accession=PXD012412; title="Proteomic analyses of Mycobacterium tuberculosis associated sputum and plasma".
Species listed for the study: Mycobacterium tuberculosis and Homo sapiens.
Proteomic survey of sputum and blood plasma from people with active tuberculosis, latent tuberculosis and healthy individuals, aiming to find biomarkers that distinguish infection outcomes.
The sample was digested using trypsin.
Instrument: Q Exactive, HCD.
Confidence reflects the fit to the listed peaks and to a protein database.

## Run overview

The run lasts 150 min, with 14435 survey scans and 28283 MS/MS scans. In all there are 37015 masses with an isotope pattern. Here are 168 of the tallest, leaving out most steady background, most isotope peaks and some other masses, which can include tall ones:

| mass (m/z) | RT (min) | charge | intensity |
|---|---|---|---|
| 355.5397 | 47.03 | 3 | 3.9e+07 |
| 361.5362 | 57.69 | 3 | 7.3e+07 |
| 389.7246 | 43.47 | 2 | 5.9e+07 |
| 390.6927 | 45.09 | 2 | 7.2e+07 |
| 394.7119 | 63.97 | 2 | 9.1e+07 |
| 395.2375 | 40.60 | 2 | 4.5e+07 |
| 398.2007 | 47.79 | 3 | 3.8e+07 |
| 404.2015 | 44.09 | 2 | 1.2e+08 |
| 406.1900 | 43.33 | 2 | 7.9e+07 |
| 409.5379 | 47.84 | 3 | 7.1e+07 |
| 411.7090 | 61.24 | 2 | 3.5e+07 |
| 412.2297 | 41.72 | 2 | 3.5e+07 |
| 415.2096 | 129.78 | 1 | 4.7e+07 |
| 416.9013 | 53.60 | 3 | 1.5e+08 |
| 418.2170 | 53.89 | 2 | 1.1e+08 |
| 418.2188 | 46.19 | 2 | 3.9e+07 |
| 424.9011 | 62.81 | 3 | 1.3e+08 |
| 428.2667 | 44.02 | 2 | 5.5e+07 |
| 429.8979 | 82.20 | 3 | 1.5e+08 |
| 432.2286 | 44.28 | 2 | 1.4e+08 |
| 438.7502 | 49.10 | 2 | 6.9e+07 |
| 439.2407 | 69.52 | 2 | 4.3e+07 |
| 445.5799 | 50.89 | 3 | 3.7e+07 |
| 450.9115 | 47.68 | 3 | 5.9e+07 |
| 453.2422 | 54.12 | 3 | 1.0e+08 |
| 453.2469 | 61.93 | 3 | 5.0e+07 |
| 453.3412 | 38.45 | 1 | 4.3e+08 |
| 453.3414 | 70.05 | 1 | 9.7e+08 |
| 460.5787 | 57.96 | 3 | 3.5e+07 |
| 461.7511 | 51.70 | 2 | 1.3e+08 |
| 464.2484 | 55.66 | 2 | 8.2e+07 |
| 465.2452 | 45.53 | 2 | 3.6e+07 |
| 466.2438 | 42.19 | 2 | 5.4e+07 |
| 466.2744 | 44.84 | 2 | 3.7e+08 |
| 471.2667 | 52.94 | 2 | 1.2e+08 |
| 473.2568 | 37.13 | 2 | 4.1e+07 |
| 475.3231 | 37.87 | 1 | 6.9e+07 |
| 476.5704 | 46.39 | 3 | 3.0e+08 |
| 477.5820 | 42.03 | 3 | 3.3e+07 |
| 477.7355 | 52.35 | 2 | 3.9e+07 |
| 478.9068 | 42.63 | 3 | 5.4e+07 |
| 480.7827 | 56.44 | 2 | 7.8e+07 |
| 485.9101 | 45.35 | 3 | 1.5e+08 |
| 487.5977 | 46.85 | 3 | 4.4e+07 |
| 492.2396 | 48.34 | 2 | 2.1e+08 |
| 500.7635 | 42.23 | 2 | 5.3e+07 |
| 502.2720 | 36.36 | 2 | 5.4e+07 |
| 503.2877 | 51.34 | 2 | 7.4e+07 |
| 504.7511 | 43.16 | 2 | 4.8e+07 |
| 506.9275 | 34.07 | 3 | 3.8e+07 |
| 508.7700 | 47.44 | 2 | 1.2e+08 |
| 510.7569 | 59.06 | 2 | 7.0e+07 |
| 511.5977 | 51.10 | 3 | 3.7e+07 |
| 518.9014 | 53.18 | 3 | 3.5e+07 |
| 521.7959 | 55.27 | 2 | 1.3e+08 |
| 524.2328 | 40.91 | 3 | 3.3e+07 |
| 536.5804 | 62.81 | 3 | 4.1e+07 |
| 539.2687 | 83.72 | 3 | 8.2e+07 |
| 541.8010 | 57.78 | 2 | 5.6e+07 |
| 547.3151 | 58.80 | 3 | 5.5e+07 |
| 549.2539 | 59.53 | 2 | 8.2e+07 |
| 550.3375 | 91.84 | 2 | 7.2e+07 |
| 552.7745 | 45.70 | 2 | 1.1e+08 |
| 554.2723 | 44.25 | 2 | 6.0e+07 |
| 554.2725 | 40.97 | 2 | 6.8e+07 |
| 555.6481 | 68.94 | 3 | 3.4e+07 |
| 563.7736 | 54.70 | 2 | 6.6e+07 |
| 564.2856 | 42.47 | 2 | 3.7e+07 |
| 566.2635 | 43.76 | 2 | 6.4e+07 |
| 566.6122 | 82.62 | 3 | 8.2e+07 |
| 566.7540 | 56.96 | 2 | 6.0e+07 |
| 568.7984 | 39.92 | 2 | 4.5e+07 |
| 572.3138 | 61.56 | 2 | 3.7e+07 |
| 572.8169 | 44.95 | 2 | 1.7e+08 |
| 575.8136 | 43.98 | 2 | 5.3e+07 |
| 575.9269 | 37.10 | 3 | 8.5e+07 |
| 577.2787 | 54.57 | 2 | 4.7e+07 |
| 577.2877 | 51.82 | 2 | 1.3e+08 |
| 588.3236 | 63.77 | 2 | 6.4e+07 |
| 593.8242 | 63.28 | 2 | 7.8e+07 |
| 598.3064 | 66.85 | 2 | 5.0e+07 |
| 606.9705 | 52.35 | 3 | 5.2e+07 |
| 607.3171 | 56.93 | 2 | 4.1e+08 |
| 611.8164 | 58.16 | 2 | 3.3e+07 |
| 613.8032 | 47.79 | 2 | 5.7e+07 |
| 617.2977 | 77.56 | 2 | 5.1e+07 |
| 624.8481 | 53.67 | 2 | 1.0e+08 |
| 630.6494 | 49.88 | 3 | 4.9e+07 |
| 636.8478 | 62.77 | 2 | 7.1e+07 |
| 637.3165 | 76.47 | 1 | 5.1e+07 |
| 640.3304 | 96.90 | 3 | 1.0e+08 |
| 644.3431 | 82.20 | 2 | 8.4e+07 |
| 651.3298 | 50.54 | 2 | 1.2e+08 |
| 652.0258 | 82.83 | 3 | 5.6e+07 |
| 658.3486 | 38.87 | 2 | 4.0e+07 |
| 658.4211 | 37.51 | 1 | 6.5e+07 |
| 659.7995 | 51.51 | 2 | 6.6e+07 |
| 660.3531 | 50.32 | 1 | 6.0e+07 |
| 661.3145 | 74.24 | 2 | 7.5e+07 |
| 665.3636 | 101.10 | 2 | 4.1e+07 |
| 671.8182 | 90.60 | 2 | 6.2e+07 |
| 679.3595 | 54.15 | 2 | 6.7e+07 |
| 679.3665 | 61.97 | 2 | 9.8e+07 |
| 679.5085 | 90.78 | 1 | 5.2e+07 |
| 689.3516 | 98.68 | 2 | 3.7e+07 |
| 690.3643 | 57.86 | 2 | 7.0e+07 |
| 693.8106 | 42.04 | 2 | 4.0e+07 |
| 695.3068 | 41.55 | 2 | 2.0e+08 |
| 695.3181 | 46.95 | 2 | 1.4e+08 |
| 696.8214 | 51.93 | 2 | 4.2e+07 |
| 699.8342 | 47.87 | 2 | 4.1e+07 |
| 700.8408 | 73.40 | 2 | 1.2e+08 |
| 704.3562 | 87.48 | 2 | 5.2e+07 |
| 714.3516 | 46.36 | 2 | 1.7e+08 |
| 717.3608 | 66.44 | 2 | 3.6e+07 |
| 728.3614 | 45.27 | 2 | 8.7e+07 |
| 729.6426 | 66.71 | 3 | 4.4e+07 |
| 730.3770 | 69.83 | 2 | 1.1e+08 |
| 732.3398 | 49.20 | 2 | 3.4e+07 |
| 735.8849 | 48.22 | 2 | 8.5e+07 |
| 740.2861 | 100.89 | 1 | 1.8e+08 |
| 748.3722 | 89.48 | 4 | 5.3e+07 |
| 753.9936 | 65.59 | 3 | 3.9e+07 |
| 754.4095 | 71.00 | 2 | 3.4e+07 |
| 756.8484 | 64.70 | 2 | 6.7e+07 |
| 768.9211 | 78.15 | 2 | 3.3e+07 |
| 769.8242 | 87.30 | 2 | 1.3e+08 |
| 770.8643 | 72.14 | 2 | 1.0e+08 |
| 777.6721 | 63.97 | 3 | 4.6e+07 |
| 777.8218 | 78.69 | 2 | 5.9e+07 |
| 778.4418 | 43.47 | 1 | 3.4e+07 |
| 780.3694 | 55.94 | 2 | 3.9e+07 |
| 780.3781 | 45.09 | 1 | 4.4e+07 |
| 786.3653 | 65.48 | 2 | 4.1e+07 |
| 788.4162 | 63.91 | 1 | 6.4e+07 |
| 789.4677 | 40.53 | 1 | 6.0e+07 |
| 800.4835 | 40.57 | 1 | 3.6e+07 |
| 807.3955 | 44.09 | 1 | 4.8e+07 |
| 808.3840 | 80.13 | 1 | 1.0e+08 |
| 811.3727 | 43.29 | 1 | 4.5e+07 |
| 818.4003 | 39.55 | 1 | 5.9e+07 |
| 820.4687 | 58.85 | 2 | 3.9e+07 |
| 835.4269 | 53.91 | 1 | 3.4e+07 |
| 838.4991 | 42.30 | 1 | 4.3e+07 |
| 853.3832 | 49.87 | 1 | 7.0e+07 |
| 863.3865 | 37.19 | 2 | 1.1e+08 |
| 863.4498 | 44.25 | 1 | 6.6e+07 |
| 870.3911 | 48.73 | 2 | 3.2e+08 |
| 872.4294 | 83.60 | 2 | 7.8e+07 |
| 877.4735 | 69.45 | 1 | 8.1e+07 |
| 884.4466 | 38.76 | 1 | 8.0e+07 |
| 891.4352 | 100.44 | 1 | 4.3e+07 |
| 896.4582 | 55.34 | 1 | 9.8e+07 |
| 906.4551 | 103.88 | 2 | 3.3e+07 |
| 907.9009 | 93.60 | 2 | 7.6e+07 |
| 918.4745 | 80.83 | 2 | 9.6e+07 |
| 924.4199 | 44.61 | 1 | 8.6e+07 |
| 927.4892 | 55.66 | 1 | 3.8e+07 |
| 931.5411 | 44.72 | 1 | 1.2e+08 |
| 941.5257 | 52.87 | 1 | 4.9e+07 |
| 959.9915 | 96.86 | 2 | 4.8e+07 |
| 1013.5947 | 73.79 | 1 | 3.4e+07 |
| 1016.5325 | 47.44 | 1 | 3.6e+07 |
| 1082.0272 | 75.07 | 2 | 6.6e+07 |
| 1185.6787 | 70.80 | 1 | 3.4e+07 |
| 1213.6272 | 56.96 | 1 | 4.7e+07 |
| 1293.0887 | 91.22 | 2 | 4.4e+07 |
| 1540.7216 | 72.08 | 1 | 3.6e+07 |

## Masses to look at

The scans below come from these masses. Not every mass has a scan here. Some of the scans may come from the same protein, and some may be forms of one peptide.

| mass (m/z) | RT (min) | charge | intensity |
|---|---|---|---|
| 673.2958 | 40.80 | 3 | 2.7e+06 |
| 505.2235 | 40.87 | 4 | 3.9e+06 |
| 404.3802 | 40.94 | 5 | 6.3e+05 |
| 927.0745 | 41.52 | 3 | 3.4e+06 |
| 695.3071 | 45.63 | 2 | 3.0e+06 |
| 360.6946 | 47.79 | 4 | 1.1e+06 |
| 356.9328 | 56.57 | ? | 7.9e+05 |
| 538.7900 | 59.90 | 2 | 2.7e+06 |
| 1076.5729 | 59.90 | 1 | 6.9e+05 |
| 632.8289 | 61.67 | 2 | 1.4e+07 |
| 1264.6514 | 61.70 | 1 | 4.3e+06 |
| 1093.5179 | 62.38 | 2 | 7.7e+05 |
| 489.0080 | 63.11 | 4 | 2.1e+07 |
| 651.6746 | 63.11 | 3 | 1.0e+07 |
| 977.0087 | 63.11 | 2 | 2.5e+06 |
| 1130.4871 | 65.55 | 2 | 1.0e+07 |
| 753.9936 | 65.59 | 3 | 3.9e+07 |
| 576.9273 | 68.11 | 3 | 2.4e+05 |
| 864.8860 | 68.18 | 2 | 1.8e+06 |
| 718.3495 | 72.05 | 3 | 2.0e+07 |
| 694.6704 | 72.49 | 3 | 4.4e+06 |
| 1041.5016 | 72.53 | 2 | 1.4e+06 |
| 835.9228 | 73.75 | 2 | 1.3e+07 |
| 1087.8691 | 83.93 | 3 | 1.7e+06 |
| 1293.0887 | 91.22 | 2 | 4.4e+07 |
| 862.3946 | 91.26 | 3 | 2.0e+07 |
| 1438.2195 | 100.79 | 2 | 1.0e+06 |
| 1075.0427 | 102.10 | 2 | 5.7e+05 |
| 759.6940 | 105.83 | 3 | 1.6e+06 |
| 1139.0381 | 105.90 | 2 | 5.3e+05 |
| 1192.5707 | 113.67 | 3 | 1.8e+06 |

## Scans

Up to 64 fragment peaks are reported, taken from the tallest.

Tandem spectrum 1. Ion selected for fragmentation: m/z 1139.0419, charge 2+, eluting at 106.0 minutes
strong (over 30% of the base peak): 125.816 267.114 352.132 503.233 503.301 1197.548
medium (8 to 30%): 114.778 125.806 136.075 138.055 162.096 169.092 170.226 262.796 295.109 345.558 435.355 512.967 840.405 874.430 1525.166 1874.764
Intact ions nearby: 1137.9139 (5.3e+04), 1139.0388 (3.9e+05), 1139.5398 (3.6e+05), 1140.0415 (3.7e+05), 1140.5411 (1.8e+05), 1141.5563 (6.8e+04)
Peak assignments:
y7: 840.405
y10 +LDE: 1197.548
b2 +MY: 295.109
b3 +G: 352.132
a2: 267.114
immonium Y: 136.075
ID: MYGISLCQAILDETKGDYEK (60%); alternatively another sequence or form (40%)
Source protein: Annexin A1 (ANXA1, P04083), if the peptide is right

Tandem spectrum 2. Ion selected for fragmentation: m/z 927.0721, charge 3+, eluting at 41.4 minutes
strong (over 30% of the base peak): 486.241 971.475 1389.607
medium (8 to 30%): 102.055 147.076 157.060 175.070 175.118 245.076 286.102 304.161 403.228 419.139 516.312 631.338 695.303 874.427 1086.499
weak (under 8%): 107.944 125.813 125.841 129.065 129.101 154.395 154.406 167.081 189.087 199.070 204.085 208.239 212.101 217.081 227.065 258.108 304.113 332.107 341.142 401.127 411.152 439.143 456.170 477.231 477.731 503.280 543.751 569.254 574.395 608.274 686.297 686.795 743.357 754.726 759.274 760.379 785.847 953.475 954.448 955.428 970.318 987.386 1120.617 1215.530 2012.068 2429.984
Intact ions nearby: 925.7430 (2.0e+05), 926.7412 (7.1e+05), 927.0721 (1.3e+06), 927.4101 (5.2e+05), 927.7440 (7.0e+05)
Peak assignments: -
ID: unassigned

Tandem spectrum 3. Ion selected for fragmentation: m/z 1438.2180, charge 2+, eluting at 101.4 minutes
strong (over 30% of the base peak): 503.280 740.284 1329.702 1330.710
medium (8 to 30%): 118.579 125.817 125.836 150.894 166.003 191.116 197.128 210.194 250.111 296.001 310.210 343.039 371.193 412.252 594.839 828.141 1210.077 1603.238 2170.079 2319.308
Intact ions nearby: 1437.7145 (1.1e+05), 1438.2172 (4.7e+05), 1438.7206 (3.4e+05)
Peak assignments:
y11: 1330.710
b12: 1329.702
ID: SVTEEVTIIIEDVDPQMANLKMELR as its M+2 isotope (50%); alternatively another sequence or form (50%)
Source protein: Titin (TTN, Q8WZ42), if the peptide is right

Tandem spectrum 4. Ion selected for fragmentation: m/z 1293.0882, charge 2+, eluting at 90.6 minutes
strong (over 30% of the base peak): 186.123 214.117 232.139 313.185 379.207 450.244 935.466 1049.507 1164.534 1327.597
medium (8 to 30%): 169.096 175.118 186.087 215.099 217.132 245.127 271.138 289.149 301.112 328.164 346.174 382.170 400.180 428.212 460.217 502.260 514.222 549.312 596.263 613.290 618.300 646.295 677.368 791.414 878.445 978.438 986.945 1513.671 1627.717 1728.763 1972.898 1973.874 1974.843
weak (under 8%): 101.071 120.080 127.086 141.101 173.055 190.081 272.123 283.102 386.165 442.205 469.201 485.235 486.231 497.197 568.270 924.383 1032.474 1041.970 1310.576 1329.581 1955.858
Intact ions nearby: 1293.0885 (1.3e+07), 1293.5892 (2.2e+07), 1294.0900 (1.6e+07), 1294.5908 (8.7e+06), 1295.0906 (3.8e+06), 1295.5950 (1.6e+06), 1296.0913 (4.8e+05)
Peak assignments:
y1 +R: 175.118
y2 +G: 232.139
y3 +F: 379.207
y4 +A: 450.244
y5 +V: 549.312
y6 +Q: 677.368
y7 +N: 791.414
y8 +S: 878.445
y9 +G: 935.466
y10 +N: 1049.507
y11 +D: 1164.534
y12 +Y: 1327.597
y13 +W: 1513.671
y14 +N: 1627.717
y15 +T: 1728.763
y17 +PF: 1972.898
y17++: 986.945
b2 +NV: 214.117
b3 +V: 313.185
b4 +D: 428.212
b5 +G: 485.235
b6 +Q: 613.290
y10-NH3: 1032.474
y12-NH3: 1310.576
y17-NH3: 1955.858
y17-NH3++: 978.438
y18-H2O++: 1041.970
b6-NH3: 596.263
a2: 186.123
int DG: 173.055
int GQ: 186.087
int PF-CO: 217.132
int PF: 245.127
int VDG: 272.123
int DGQ: 301.112
int PFT-H2O: 328.164
int PFT: 346.174
int VDGQ: 400.180
int PFTN: 460.217
int PFTNW: 646.295
immonium Q: 101.071
immonium F: 120.080
ID: NVVDGQPFTNWYDNGSNQVAFGR (99%)
Source protein: Alpha-amylase 1A (AMY1A, P0DUB6) (or a close relative)

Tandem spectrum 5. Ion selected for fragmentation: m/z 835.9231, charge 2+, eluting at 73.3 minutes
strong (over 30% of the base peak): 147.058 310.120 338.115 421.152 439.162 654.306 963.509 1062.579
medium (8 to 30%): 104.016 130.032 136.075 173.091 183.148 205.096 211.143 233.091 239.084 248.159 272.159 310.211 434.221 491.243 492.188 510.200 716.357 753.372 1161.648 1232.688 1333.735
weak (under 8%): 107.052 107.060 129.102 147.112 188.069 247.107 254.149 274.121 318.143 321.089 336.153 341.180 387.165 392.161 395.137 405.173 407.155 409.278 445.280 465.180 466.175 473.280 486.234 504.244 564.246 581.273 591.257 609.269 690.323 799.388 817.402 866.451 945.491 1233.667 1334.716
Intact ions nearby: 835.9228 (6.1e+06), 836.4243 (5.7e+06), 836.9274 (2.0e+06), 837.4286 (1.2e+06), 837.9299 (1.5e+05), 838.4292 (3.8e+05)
Peak assignments:
y1 +K: 147.112
y2 +T: 248.159
y4 +GE: 434.221
y5 +G: 491.243
y6 +Y: 654.306
y7 +V: 753.372
y8 +L: 866.451
y9 +P: 963.509
y10 +V: 1062.579
y11 +V: 1161.648
y12 +A: 1232.688
y13 +T: 1333.735
b2 +C(+71.04)Y: 338.115
b3 +T: 439.162
b4 +A: 510.200
b5 +V: 609.269
y1-H2O: 129.102
y9-H2O: 945.491
b3-H2O: 421.152
b4-H2O: 492.188
b5-H2O: 591.257
b6-H2O: 690.323
a1: 147.058
a2: 310.120
a5: 581.273
int TA: 173.091
int PL-CO: 183.148
int PL: 211.143
int TAV-H2O: 254.149
int TAV: 272.159
int VPL: 310.211
int YTA-H2O: 318.143
int YTA: 336.153
int YGGE: 407.155
int VVPL: 409.278
immonium Y: 136.075
ID: C(+71.04)YTAVVPLVYGGETK (70%); alternatively another sequence or form (30%)
Source protein: Immunoglobulin J chain (JCHAIN, P01591), if the peptide is right

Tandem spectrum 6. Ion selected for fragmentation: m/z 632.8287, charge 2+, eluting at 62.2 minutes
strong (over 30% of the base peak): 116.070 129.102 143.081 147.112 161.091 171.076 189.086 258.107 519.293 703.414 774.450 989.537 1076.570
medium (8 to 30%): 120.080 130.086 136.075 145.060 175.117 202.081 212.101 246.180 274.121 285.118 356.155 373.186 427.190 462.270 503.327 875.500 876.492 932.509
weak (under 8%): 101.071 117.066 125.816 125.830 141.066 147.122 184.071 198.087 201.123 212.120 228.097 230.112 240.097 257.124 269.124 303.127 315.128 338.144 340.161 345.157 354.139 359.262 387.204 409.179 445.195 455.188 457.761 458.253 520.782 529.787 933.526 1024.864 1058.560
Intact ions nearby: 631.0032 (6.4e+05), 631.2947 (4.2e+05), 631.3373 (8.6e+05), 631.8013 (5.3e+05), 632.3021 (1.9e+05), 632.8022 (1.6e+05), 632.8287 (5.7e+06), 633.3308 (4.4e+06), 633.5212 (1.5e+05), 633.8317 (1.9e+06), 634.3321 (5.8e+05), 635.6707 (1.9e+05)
Peak assignments:
y1 +K: 147.112
y2 +V: 246.180
y3 +L: 359.262
y4 +C: 462.270
y5 +G: 519.293
y7 +AL: 703.414
y8 +A: 774.450
y9 +T: 875.500
y11 +GG: 989.537
y12 +S: 1076.570
b2 +ST: 189.086
y1-H2O: 129.102
y1-NH3: 130.086
y10-H2O++: 457.761
y10-NH3++: 458.253
y12-H2O: 1058.560
y12-H2O++: 529.787
b2-H2O: 171.076
b3-H2O: 258.107
b4-H2O: 315.128
a2: 161.091
int SG-CO: 117.066
int AA: 143.081
int SG: 145.060
int SGG-H2O: 184.071
int SGG: 202.081
int GTA-H2O: 212.101
int GTA: 230.112
int LGC: 274.121
int TSGG: 303.127
int ALGC: 345.157
int GCLV: 373.186
int LGCL: 387.204
ID: STSGGTAALGCLVK (99%)
Source protein: Immunoglobulin gamma-1 heavy chain (P0DOX5) (or a close relative)

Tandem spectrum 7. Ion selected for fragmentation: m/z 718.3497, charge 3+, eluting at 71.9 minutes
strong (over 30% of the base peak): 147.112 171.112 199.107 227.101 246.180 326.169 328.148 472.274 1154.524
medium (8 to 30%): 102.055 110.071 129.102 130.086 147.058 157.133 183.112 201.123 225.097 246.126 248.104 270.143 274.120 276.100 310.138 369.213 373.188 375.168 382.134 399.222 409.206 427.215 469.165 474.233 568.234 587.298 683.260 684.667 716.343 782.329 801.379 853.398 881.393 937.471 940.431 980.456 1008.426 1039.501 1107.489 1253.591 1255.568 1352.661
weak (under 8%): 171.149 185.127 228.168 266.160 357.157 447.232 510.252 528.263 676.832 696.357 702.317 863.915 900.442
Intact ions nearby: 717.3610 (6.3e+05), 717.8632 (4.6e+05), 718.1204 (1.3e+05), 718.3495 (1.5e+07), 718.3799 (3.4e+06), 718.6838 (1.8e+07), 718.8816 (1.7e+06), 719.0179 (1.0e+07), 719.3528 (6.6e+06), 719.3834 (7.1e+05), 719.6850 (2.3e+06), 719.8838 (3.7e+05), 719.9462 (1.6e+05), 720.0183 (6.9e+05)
Peak assignments:
y1 +K: 147.112
y2 +V: 246.180
y4 +PE: 472.274
y5 +D: 587.298
y6 +E: 716.343
y7 +H: 853.398
y8 +S: 940.431
y9 +V: 1039.501
y10 +D: 1154.524
y11 +V: 1253.591
y12 +V: 1352.661
y12++: 676.832
y15++ +TC(+71.04)V: 863.915
y18+++ +PEV: 684.667
b2 +TP: 199.107
b3 +E: 328.148
b4 +V: 427.215
b5 +T: 528.263
b7 +C(+71.04)V: 801.379
b8 +V: 900.442
y1-H2O: 129.102
y1-NH3: 130.086
y2-H2O: 228.168
b3-H2O: 310.138
b4-H2O: 409.206
b5-H2O: 510.252
a2: 171.112
a4: 399.222
int VT-H2O: 183.112
int VT: 201.123
int SH: 225.097
int PE: 227.101
int C(+71.04)V-CO: 246.126
int TC(+71.04)-CO: 248.104
int C(+71.04)V: 274.120
int TC(+71.04): 276.100
int PEV: 326.169
int VTC(+71.04)-H2O: 357.157
int C(+71.04)VV: 373.188
int VTC(+71.04): 375.168
int HED: 382.134
int SHED: 469.165
int VTC(+71.04)V: 474.233
immonium E: 102.055
immonium H: 110.071
ID: TPEVTC(+71.04)VVVDVSHEDPEVK (75%); alternatively another sequence or form (25%)
Source protein: Immunoglobulin gamma-1 heavy chain (P0DOX5) (or a close relative), if the peptide is right

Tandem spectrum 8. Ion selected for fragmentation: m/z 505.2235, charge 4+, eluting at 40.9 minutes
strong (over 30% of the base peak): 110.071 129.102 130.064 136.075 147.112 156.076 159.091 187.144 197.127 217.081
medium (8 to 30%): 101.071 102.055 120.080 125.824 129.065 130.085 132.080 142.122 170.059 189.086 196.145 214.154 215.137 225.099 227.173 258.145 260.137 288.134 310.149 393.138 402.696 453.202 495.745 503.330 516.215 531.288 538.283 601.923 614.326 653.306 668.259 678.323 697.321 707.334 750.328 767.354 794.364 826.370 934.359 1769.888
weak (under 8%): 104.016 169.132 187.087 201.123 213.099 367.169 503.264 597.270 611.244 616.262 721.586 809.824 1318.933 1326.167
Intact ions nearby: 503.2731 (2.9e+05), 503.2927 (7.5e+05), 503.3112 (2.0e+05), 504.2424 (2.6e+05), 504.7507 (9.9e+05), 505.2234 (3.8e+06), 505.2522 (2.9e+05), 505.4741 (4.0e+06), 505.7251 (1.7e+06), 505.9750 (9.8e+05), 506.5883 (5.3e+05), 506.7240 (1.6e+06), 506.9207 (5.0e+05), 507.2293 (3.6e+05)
Peak assignments:
y1 +H: 156.076
y2 +G: 213.099
y3 +P: 310.149
y4 +G: 367.169
y6 +DE: 611.244
y7 +G: 668.259
y9 +HE: 934.359
y14+++: 516.215
y16+++ +WA: 601.923
b2 +LT: 215.137
b14++: 826.370
b2-H2O: 197.127
b6-H2O: 678.323
a2: 187.144
immonium E: 102.055
immonium H: 110.071
immonium W: 159.091
ID: LTWASHEKMHEGDEGPGH (99%)
Source protein: Protein S100-A9 (S100A9, P06702)

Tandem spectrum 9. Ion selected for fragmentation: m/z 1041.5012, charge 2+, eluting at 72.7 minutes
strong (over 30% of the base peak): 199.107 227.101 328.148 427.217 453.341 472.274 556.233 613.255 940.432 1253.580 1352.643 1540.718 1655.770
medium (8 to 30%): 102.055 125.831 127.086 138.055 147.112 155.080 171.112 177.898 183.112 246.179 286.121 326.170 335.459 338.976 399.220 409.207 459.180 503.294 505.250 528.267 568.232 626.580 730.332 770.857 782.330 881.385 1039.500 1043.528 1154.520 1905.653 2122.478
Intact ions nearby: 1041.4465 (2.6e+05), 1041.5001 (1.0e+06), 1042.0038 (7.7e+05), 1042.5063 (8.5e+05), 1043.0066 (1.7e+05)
Peak assignments:
y1 +K: 147.112
y2 +V: 246.179
y4 +PE: 472.274
y8: 940.432
y9 +V: 1039.500
y10 +D: 1154.520
y11 +V: 1253.580
y12 +V: 1352.643
y15 +TCV: 1655.770
b2 +TP: 199.107
b3 +E: 328.148
b4 +V: 427.217
b5 +T: 528.267
b7 +CV: 730.332
b10 +VVD: 1043.528
b4-H2O: 409.207
b6-H2O: 613.255
a2: 171.112
a4: 399.220
int PE: 227.101
int PEV: 326.170
immonium E: 102.055
ID: TPEVTCVVVDVSHEDPEVK (99%)
Source protein: Immunoglobulin gamma-1 heavy chain (P0DOX5) (or a close relative)

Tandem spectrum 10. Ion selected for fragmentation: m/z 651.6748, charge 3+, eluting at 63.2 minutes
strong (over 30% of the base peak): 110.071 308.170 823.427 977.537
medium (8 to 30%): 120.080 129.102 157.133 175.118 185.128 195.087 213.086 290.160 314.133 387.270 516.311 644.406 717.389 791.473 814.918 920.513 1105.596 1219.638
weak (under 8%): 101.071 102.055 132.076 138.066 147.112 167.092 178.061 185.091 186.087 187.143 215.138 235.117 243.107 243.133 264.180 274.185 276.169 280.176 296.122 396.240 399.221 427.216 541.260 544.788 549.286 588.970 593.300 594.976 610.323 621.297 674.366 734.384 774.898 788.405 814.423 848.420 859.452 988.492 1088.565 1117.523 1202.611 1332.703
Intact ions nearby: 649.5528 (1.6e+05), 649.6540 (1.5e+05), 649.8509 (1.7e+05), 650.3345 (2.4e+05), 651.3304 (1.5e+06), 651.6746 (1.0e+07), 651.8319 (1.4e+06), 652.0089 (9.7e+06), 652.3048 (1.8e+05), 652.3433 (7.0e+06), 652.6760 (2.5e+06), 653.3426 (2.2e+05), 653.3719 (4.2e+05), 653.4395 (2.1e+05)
Peak assignments:
y1 +R: 175.118
y2 +V: 274.185
y3 +L: 387.270
y4 +E: 516.311
y5 +K: 644.406
y6 +F: 791.473
y6++: 396.240
y7 +E: 920.513
y8 +G: 977.537
y9 +Q: 1105.596
y10 +N: 1219.638
y10++: 610.323
y12++ +TL: 717.389
y13++ +D: 774.898
y14++ +P: 823.427
y14+++: 549.286
y15+++ +H: 594.976
b3 +LGH: 308.170
b6 +PDT: 621.297
b7 +L: 734.384
b8 +N: 848.420
y9-NH3: 1088.565
y9-NH3++: 544.788
y10-NH3: 1202.611
y14-H2O++: 814.423
y14-NH3++: 814.918
b3-H2O: 290.160
a3: 280.176
a6: 593.300
int GH-CO: 167.092
int PD-CO: 185.091
int QG: 186.087
int TL-CO: 187.143
int GH: 195.087
int PD: 213.086
int TL: 215.138
int HP: 235.117
int NQ: 243.107
int EL: 243.133
int FK: 276.169
int PDT-H2O: 296.122
int PDT: 314.133
int PDTL: 427.216
int PDTLN: 541.260
immonium Q: 101.071
immonium E: 102.055
immonium H: 110.071
immonium F: 120.080
ID: LGHPDTLNQGEFKELVR (99%)
Source protein: Protein S100-A9 (S100A9, P06702)

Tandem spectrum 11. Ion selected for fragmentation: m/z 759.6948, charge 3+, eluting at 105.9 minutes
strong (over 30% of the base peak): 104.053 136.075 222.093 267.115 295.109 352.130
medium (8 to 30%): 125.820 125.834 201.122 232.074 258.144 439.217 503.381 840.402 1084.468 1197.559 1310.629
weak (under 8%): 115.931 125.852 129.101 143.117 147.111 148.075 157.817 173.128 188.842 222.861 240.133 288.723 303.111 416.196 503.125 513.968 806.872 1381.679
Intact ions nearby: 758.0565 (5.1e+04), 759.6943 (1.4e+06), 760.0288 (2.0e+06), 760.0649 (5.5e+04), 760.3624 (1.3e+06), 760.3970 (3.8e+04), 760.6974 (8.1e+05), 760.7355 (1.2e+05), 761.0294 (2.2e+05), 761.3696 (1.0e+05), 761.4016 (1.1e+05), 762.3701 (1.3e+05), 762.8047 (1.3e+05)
Peak assignments:
y1 +K: 147.111
y3 +YE: 439.217
y7: 840.402
y9 +DE: 1084.468
y10 +L: 1197.559
y11 +I: 1310.629
y12 +A: 1381.679
y14++ +CQ: 806.872
b2 +MY: 295.109
b3 +G: 352.130
y1-H2O: 129.101
y2-H2O: 258.144
a2: 267.115
int IS-CO: 173.128
int IS: 201.122
int CQ: 232.074
int CQA: 303.111
int LCQA: 416.196
immonium M: 104.053
immonium Y: 136.075
ID: MYGISLCQAILDETKGDYEK (99%)
Source protein: Annexin A1 (ANXA1, P04083)

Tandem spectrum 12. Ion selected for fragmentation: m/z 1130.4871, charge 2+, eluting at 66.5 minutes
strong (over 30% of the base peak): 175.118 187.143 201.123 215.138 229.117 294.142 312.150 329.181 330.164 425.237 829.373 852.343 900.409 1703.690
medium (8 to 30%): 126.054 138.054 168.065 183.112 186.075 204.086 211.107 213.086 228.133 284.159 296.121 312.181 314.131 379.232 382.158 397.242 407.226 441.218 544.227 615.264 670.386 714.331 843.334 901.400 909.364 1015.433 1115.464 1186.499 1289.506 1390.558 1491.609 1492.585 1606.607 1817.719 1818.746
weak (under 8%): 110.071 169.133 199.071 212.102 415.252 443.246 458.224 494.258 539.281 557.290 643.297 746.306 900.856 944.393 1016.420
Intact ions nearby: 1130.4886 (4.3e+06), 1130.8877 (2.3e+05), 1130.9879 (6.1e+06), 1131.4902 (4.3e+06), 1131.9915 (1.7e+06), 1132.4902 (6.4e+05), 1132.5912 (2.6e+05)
Peak assignments:
y1 +R: 175.118
y2 +H: 312.181
y3 +E: 441.218
y4 +C: 544.227
y5 +V: 643.297
y6 +W: 829.373
y7 +D: 944.393
y9 +GN: 1115.464
y10 +C(+71.04): 1289.506
y11 +T: 1390.558
y12 +T: 1491.609
y12++: 746.306
y14 +PD: 1703.690
y14++: 852.343
y15 +N: 1817.719
y15++: 909.364
y17++ +TI: 1016.420
b2 +EV: 229.117
b3 +T: 330.164
b4 +I: 443.246
b5 +N: 557.290
y14-H2O++: 843.334
y15-NH3++: 900.856
b2-H2O: 211.107
b3-H2O: 312.150
b4-H2O: 425.237
b5-H2O: 539.281
a2: 201.123
a4: 415.252
int TI-CO: 187.143
int NP: 212.102
int PD: 213.086
int TI: 215.138
int IN: 228.133
int PDT-H2O: 296.121
int PDT: 314.131
int TIN: 329.181
immonium H: 110.071
ID: EVTINPDTTC(+71.04)GNDWVCEHR (35%); alternatively another sequence or form (65%)
Source protein: Alpha-amylase 1A (AMY1A, P0DUB6) (or a close relative), if the peptide is right

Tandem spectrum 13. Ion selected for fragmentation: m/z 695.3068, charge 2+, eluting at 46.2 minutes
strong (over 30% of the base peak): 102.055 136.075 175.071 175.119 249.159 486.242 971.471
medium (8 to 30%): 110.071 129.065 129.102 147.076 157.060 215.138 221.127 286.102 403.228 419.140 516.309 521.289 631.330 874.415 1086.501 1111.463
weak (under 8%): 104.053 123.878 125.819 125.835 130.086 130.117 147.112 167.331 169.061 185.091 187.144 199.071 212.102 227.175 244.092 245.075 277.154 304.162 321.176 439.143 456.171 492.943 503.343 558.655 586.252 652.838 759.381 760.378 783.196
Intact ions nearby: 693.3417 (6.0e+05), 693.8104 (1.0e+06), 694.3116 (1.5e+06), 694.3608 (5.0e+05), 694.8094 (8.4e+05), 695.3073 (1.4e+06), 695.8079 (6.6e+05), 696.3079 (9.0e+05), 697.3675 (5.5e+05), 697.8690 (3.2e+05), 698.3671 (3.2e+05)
Peak assignments:
y1 +R: 175.119
y2 +E: 304.162
y3 +V: 403.228
y4 +I: 516.309
y5 +D: 631.330
y6 +E: 760.378
y7 +N: 874.415
y8 +P: 971.471
y8++: 486.242
y9 +D: 1086.501
b2 +SS: 175.071
b4 +ED: 419.140
b2-H2O: 157.060
b3-H2O: 286.102
a2: 147.076
int PN: 212.102
int NE: 244.092
int ED: 245.075
int EDPN: 456.171
immonium E: 102.055
ID: SSEDPNEDIVER (99%)
Source protein: Immunoglobulin J chain (JCHAIN, P01591)

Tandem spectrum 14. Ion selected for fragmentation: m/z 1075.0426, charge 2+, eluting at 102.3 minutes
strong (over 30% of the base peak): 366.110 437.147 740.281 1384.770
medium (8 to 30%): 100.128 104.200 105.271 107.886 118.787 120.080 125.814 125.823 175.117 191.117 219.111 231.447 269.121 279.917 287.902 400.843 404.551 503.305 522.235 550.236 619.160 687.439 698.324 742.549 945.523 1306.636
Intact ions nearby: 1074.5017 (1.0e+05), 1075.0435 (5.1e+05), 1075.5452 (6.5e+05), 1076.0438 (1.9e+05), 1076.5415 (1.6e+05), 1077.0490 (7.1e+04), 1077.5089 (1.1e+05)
Peak assignments:
y6: 687.439
y8 +EE: 945.523
y12: 1384.770
b2 +AF: 219.111
b4 +CD: 437.147
b5 +L: 550.236
a2: 191.117
a5: 522.235
int FCD: 366.110
immonium F: 120.080
ID: AFCDLSQPQTLEELNTVLK (90%)
Source protein: Lactoperoxidase (LPO, P22079)

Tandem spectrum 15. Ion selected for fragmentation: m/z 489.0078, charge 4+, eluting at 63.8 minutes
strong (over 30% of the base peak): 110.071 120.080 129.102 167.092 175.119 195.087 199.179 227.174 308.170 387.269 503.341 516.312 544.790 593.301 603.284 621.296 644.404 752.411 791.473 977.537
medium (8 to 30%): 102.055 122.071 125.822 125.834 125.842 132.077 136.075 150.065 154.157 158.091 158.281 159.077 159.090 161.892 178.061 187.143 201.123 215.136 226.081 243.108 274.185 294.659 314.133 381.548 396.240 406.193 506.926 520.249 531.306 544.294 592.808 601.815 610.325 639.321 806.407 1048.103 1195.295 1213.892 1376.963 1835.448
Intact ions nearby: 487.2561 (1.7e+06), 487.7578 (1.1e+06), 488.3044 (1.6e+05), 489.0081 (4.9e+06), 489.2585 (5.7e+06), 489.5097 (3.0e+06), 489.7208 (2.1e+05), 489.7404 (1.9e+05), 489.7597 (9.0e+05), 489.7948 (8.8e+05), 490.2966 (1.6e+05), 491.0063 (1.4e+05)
Same neutral mass as scan 10, in a different charge state. Recurring here: scan 10's y2, y3, y4, y5, y6, y6++, y8 and y10++.
Peak assignments:
y1 +R: 175.119
y2 +V: 274.185
y3 +L: 387.269
y4 +E: 516.312
y5 +K: 644.404
y6 +F: 791.473
y6++: 396.240
y8 +GE: 977.537
y10++ +NQ: 610.325
b3 +LGH: 308.170
b5 +PD: 520.249
b6 +T: 621.296
y1-NH3: 158.091
y9-H2O++: 544.294
y9-NH3++: 544.790
b6-H2O: 603.284
a6: 593.301
int GH-CO: 167.092
int TL-CO: 187.143
int GH: 195.087
int TL: 215.136
int NQ: 243.108
int PDT: 314.133
immonium E: 102.055
immonium H: 110.071
immonium F: 120.080
ID: LGHPDTLNQGEFKELVR (99%)
Source protein: Protein S100-A9 (S100A9, P06702)

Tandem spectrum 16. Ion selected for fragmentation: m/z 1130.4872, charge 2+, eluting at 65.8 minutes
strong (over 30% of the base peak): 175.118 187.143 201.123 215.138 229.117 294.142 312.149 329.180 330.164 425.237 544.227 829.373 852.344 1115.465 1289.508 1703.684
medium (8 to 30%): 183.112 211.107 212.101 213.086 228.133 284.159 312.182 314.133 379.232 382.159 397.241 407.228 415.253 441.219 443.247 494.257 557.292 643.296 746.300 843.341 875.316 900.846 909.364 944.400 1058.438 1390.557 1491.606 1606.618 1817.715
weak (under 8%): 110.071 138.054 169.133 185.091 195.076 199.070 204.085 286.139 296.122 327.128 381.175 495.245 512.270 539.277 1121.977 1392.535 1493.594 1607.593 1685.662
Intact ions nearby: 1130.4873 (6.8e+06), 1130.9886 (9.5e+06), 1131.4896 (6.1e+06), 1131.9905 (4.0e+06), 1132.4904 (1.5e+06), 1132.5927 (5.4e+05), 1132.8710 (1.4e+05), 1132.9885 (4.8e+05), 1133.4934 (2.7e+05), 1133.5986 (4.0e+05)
Peak assignments:
y1 +R: 175.118
y3 +EH: 441.219
y4 +C: 544.227
y5 +V: 643.296
y6 +W: 829.373
y7 +D: 944.400
y8 +N: 1058.438
y9 +G: 1115.465
y10 +C(+71.04): 1289.508
y11 +T: 1390.557
y12 +T: 1491.606
y12++: 746.300
y13 +D: 1606.618
y14 +P: 1703.684
y14++: 852.344
y15 +N: 1817.715
y15++: 909.364
b2 +EV: 229.117
b3 +T: 330.164
b4 +I: 443.247
b5 +N: 557.292
y14-H2O: 1685.662
y14-H2O++: 843.341
y15-NH3++: 900.846
b2-H2O: 211.107
b4-H2O: 425.237
b5-H2O: 539.277
a2: 201.123
a4: 415.253
parent-NH3++: 1121.977
int PD-CO: 185.091
int TI-CO: 187.143
int NP: 212.101
int PD: 213.086
int TI: 215.138
int IN: 228.133
int PDT-H2O: 296.122
int PDT: 314.133
int NPD: 327.128
int TIN: 329.180
immonium H: 110.071
ID: EVTINPDTTC(+71.04)GNDWVCEHR (90%)
Source protein: Alpha-amylase 1A (AMY1A, P0DUB6) (or a close relative)

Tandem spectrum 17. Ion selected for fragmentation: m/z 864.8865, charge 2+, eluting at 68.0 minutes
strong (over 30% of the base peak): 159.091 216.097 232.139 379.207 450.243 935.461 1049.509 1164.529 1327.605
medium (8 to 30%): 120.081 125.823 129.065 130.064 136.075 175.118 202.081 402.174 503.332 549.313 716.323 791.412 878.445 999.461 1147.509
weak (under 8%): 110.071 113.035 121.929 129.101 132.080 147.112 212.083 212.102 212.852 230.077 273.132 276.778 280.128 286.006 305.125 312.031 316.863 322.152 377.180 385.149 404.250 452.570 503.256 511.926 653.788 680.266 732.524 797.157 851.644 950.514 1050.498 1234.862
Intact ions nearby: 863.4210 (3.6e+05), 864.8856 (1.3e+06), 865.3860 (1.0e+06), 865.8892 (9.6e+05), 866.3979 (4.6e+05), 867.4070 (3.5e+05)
Compared with scan 4, this peptide measures about 856.40 Da lighter. The peaks in common include that scan's y4, y5, y7, y8, y9, y10, y11 and y12.
Peak assignments:
y1 +R: 175.118
y2 +G: 232.139
y3 +F: 379.207
y4 +A: 450.243
y5 +V: 549.313
y7 +NQ: 791.412
y8 +S: 878.445
y9 +G: 935.461
y10 +N: 1049.509
y11 +D: 1164.529
y12 +Y: 1327.605
b2 +TN: 216.097
b3 +W: 402.174
b5 +YD: 680.266
y11-NH3: 1147.509
b3-NH3: 385.149
int SN: 202.081
int DN: 230.077
immonium F: 120.081
immonium Y: 136.075
immonium W: 159.091
ID: TNWYDNGSNQVAFGR (99%)
Source protein: Alpha-amylase 1A (AMY1A, P0DUB6) (or a close relative)

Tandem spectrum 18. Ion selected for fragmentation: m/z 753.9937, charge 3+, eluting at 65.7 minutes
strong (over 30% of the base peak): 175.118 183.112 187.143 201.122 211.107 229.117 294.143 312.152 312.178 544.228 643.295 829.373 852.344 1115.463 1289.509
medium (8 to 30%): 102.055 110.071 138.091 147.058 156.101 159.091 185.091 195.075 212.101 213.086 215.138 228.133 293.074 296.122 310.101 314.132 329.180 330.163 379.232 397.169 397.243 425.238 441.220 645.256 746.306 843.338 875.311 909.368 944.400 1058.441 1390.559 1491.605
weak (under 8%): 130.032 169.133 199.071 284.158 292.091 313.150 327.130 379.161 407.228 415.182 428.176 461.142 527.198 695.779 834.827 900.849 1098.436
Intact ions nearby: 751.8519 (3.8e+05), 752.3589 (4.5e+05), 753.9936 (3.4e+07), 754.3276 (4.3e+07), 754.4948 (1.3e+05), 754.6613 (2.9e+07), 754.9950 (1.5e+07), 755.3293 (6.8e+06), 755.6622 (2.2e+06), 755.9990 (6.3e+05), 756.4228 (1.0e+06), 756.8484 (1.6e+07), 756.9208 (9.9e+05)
Same neutral mass as scan 16, at another charge and at about the same time. Recurring here: that scan's y8, y9, y10, y11, y12, y12++, y14++ and y15++.
Peak assignments:
y1 +R: 175.118
y2 +H: 312.178
y3 +E: 441.220
y4 +C: 544.228
y5 +V: 643.295
y6 +W: 829.373
y7 +D: 944.400
y8 +N: 1058.441
y9 +G: 1115.463
y10 +C(+71.04): 1289.509
y10++: 645.256
y11 +T: 1390.559
y11++: 695.779
y12 +T: 1491.605
y12++: 746.306
y14++ +PD: 852.344
y15++ +N: 909.368
b2 +EV: 229.117
b3 +T: 330.163
y4-NH3: 527.198
y5-H2O++: 313.150
y9-NH3: 1098.436
y14-H2O++: 843.338
y15-NH3++: 900.849
b2-H2O: 211.107
b3-H2O: 312.152
b4-H2O: 425.238
a1: 102.055
a2: 201.122
int PD-CO: 185.091
int TI-CO: 187.143
int NP: 212.101
int PD: 213.086
int TI: 215.138
int IN: 228.133
int PDT-H2O: 296.122
int PDT: 314.132
int NPD: 327.130
int TIN: 329.180
int PDTT: 415.182
int NPDT: 428.176
int C(+71.04)GND: 461.142
immonium H: 110.071
immonium W: 159.091
ID: EVTINPDTTC(+71.04)GNDWVCEHR (90%)
Source protein: Alpha-amylase 1A (AMY1A, P0DUB6) (or a close relative)

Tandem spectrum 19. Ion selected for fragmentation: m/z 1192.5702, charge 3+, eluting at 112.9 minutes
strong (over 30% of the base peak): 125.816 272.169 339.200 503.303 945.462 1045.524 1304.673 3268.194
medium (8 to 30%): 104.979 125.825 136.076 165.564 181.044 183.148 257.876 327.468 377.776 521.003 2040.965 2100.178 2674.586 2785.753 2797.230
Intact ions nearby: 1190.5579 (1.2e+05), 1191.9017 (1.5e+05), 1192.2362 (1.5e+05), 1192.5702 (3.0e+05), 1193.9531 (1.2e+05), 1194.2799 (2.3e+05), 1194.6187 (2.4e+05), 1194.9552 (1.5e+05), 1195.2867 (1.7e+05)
Peak assignments: -
ID: unidentified

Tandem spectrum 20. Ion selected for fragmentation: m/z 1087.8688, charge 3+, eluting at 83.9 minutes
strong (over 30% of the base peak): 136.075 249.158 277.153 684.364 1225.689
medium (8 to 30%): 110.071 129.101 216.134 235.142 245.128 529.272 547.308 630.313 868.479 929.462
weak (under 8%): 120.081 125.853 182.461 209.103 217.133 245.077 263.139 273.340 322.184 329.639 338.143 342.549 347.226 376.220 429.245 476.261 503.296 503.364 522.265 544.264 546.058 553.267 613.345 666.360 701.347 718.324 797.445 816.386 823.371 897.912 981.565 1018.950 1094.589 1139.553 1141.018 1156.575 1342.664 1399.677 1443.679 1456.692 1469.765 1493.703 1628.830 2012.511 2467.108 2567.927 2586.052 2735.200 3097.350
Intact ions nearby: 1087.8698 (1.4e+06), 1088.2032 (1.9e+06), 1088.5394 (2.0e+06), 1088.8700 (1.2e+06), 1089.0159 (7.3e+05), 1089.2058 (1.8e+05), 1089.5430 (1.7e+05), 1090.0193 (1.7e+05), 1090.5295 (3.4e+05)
Peak assignments:
y3 +SKL: 347.226
y4 +E: 476.261
y5 +A: 547.308
y6 +H: 684.364
y7 +I: 797.445
y8 +A: 868.479
y9 +I: 981.565
y11 +PF: 1225.689
y11++: 613.345
y13 +ED: 1469.765
y25++: 1342.664
y27++ +SD: 1443.679
b2 +IY: 277.153
b3 +V: 376.220
b19++: 1018.950
b21++ +PF: 1141.018
y6-H2O: 666.360
a2: 249.158
int AH: 209.103
int SK: 216.134
int PF-CO: 217.133
int YV-CO: 235.142
int ED: 245.077
int PF: 245.128
int YV: 263.139
int AIH: 322.184
int HAE: 338.143
int PFIA: 429.245
immonium H: 110.071
immonium F: 120.081
immonium Y: 136.075
ID: IYVSDDGKAHFSISNSAEDPFIAIHAESKL (90%)
Source protein: Alpha-amylase 1A (AMY1A, P0DUB6) (or a close relative)

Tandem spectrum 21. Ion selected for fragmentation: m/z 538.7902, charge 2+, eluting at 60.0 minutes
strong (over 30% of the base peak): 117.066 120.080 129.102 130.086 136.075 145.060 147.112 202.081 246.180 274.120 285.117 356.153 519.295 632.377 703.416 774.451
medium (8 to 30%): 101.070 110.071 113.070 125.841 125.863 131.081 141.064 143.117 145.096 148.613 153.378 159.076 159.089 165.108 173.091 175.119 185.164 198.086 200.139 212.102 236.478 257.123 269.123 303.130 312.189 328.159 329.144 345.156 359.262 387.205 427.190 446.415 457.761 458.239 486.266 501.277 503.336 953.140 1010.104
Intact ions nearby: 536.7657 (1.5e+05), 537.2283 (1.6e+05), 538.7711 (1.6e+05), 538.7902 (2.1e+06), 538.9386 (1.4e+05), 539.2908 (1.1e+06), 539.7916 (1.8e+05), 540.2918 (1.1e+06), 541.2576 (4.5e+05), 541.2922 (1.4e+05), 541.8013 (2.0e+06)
Against scan 6, this peptide measures about 188.08 Da lighter. Recurring here: that scan's y1, y2, y3, y5, y7 and y8.
Peak assignments:
y1 +K: 147.112
y2 +V: 246.180
y3 +L: 359.262
y5 +GC: 519.295
y6 +L: 632.377
y7 +A: 703.416
y8 +A: 774.451
b2 +SG: 145.060
b3 +G: 202.081
b4 +T: 303.130
y1-H2O: 129.102
y1-NH3: 130.086
y10-H2O++: 457.761
y11-H2O++: 486.266
b4-H2O: 285.117
b5-H2O: 356.153
b6-H2O: 427.190
a2: 117.066
int GT-CO: 131.081
int GT-H2O: 141.064
int TA-CO: 145.096
int GT: 159.076
int TA: 173.091
int LGC: 274.120
int ALGC: 345.156
int LGCL: 387.205
ID: SGGTAALGCLVK (99%)
Source protein: Immunoglobulin gamma-1 heavy chain (P0DOX5) (or a close relative)

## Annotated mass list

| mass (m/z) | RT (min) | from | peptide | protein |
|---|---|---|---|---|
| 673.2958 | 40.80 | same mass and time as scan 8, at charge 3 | LTWASHEKMHEGDEGPGH | S100A9 |
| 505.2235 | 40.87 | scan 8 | LTWASHEKMHEGDEGPGH | S100A9 |
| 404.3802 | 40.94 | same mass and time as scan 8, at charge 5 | LTWASHEKMHEGDEGPGH | S100A9 |
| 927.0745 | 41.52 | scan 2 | unassigned | - |
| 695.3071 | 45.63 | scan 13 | SSEDPNEDIVER | JCHAIN |
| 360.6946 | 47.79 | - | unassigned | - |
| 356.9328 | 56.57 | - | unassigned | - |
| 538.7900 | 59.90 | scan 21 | SGGTAALGCLVK | Immunoglobulin gamma-1 heavy chain (P0DOX5) (or a close relative) |
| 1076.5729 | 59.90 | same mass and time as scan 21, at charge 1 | SGGTAALGCLVK | Immunoglobulin gamma-1 heavy chain (P0DOX5) (or a close relative) |
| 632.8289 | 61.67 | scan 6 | STSGGTAALGCLVK | Immunoglobulin gamma-1 heavy chain (P0DOX5) (or a close relative) |
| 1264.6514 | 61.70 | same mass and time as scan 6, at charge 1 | STSGGTAALGCLVK | Immunoglobulin gamma-1 heavy chain (P0DOX5) (or a close relative) |
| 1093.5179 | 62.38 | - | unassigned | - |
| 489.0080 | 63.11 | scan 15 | LGHPDTLNQGEFKELVR | S100A9 |
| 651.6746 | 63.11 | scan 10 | LGHPDTLNQGEFKELVR | S100A9 |
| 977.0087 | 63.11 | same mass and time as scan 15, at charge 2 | LGHPDTLNQGEFKELVR | S100A9 |
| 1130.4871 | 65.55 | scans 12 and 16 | EVTINPDTTC(+71.04)GNDWVCEHR | AMY1A (or a close relative) |
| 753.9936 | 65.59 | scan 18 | EVTINPDTTC(+71.04)GNDWVCEHR | AMY1A (or a close relative) |
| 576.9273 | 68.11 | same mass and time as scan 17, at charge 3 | TNWYDNGSNQVAFGR | AMY1A (or a close relative) |
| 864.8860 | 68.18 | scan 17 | TNWYDNGSNQVAFGR | AMY1A (or a close relative) |
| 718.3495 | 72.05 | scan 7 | TPEVTC(+71.04)VVVDVSHEDPEVK (uncertain) | Immunoglobulin gamma-1 heavy chain (P0DOX5) (or a close relative), if the peptide is right |
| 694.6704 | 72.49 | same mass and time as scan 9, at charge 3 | TPEVTCVVVDVSHEDPEVK | Immunoglobulin gamma-1 heavy chain (P0DOX5) (or a close relative) |
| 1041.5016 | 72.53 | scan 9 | TPEVTCVVVDVSHEDPEVK | Immunoglobulin gamma-1 heavy chain (P0DOX5) (or a close relative) |
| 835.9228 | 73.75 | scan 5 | C(+71.04)YTAVVPLVYGGETK (uncertain) | JCHAIN, if the peptide is right |
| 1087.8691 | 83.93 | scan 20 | IYVSDDGKAHFSISNSAEDPFIAIHAESKL | AMY1A (or a close relative) |
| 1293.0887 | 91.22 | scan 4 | NVVDGQPFTNWYDNGSNQVAFGR | AMY1A (or a close relative) |
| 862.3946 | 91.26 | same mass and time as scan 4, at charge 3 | NVVDGQPFTNWYDNGSNQVAFGR | AMY1A (or a close relative) |
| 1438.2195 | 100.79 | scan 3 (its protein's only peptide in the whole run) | SVTEEVTIIIEDVDPQMANLKMELR as its M+2 isotope (uncertain) | TTN, if the peptide is right (rests on one peptide) |
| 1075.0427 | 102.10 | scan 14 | AFCDLSQPQTLEELNTVLK | LPO |
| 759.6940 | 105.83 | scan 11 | MYGISLCQAILDETKGDYEK | ANXA1 |
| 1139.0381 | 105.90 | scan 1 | MYGISLCQAILDETKGDYEK (uncertain) | ANXA1, if the peptide is right |
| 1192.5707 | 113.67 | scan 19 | unassigned | - |

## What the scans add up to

- Scans 4, 16, 17, 18 and 20: 4 peptides of Alpha-amylase 1A (AMY1A, P0DUB6). These scans cover residues 384-402, 414-436 and 482-511 of its 511 residues. Each could also come from a close relative. Scan 12 may belong here too.
- Scans 6, 9 and 21: 3 peptides of Immunoglobulin gamma-1 heavy chain (P0DOX5). These scans cover residues 136-149 and 258-276 of its 449 residues. Each could also come from a close relative. Scan 7 may belong here too.
- Scans 8, 10 and 15: 2 peptides of Protein S100-A9 (S100A9, P06702). These scans cover residues 26-42 and 86-103 of its 114 residues.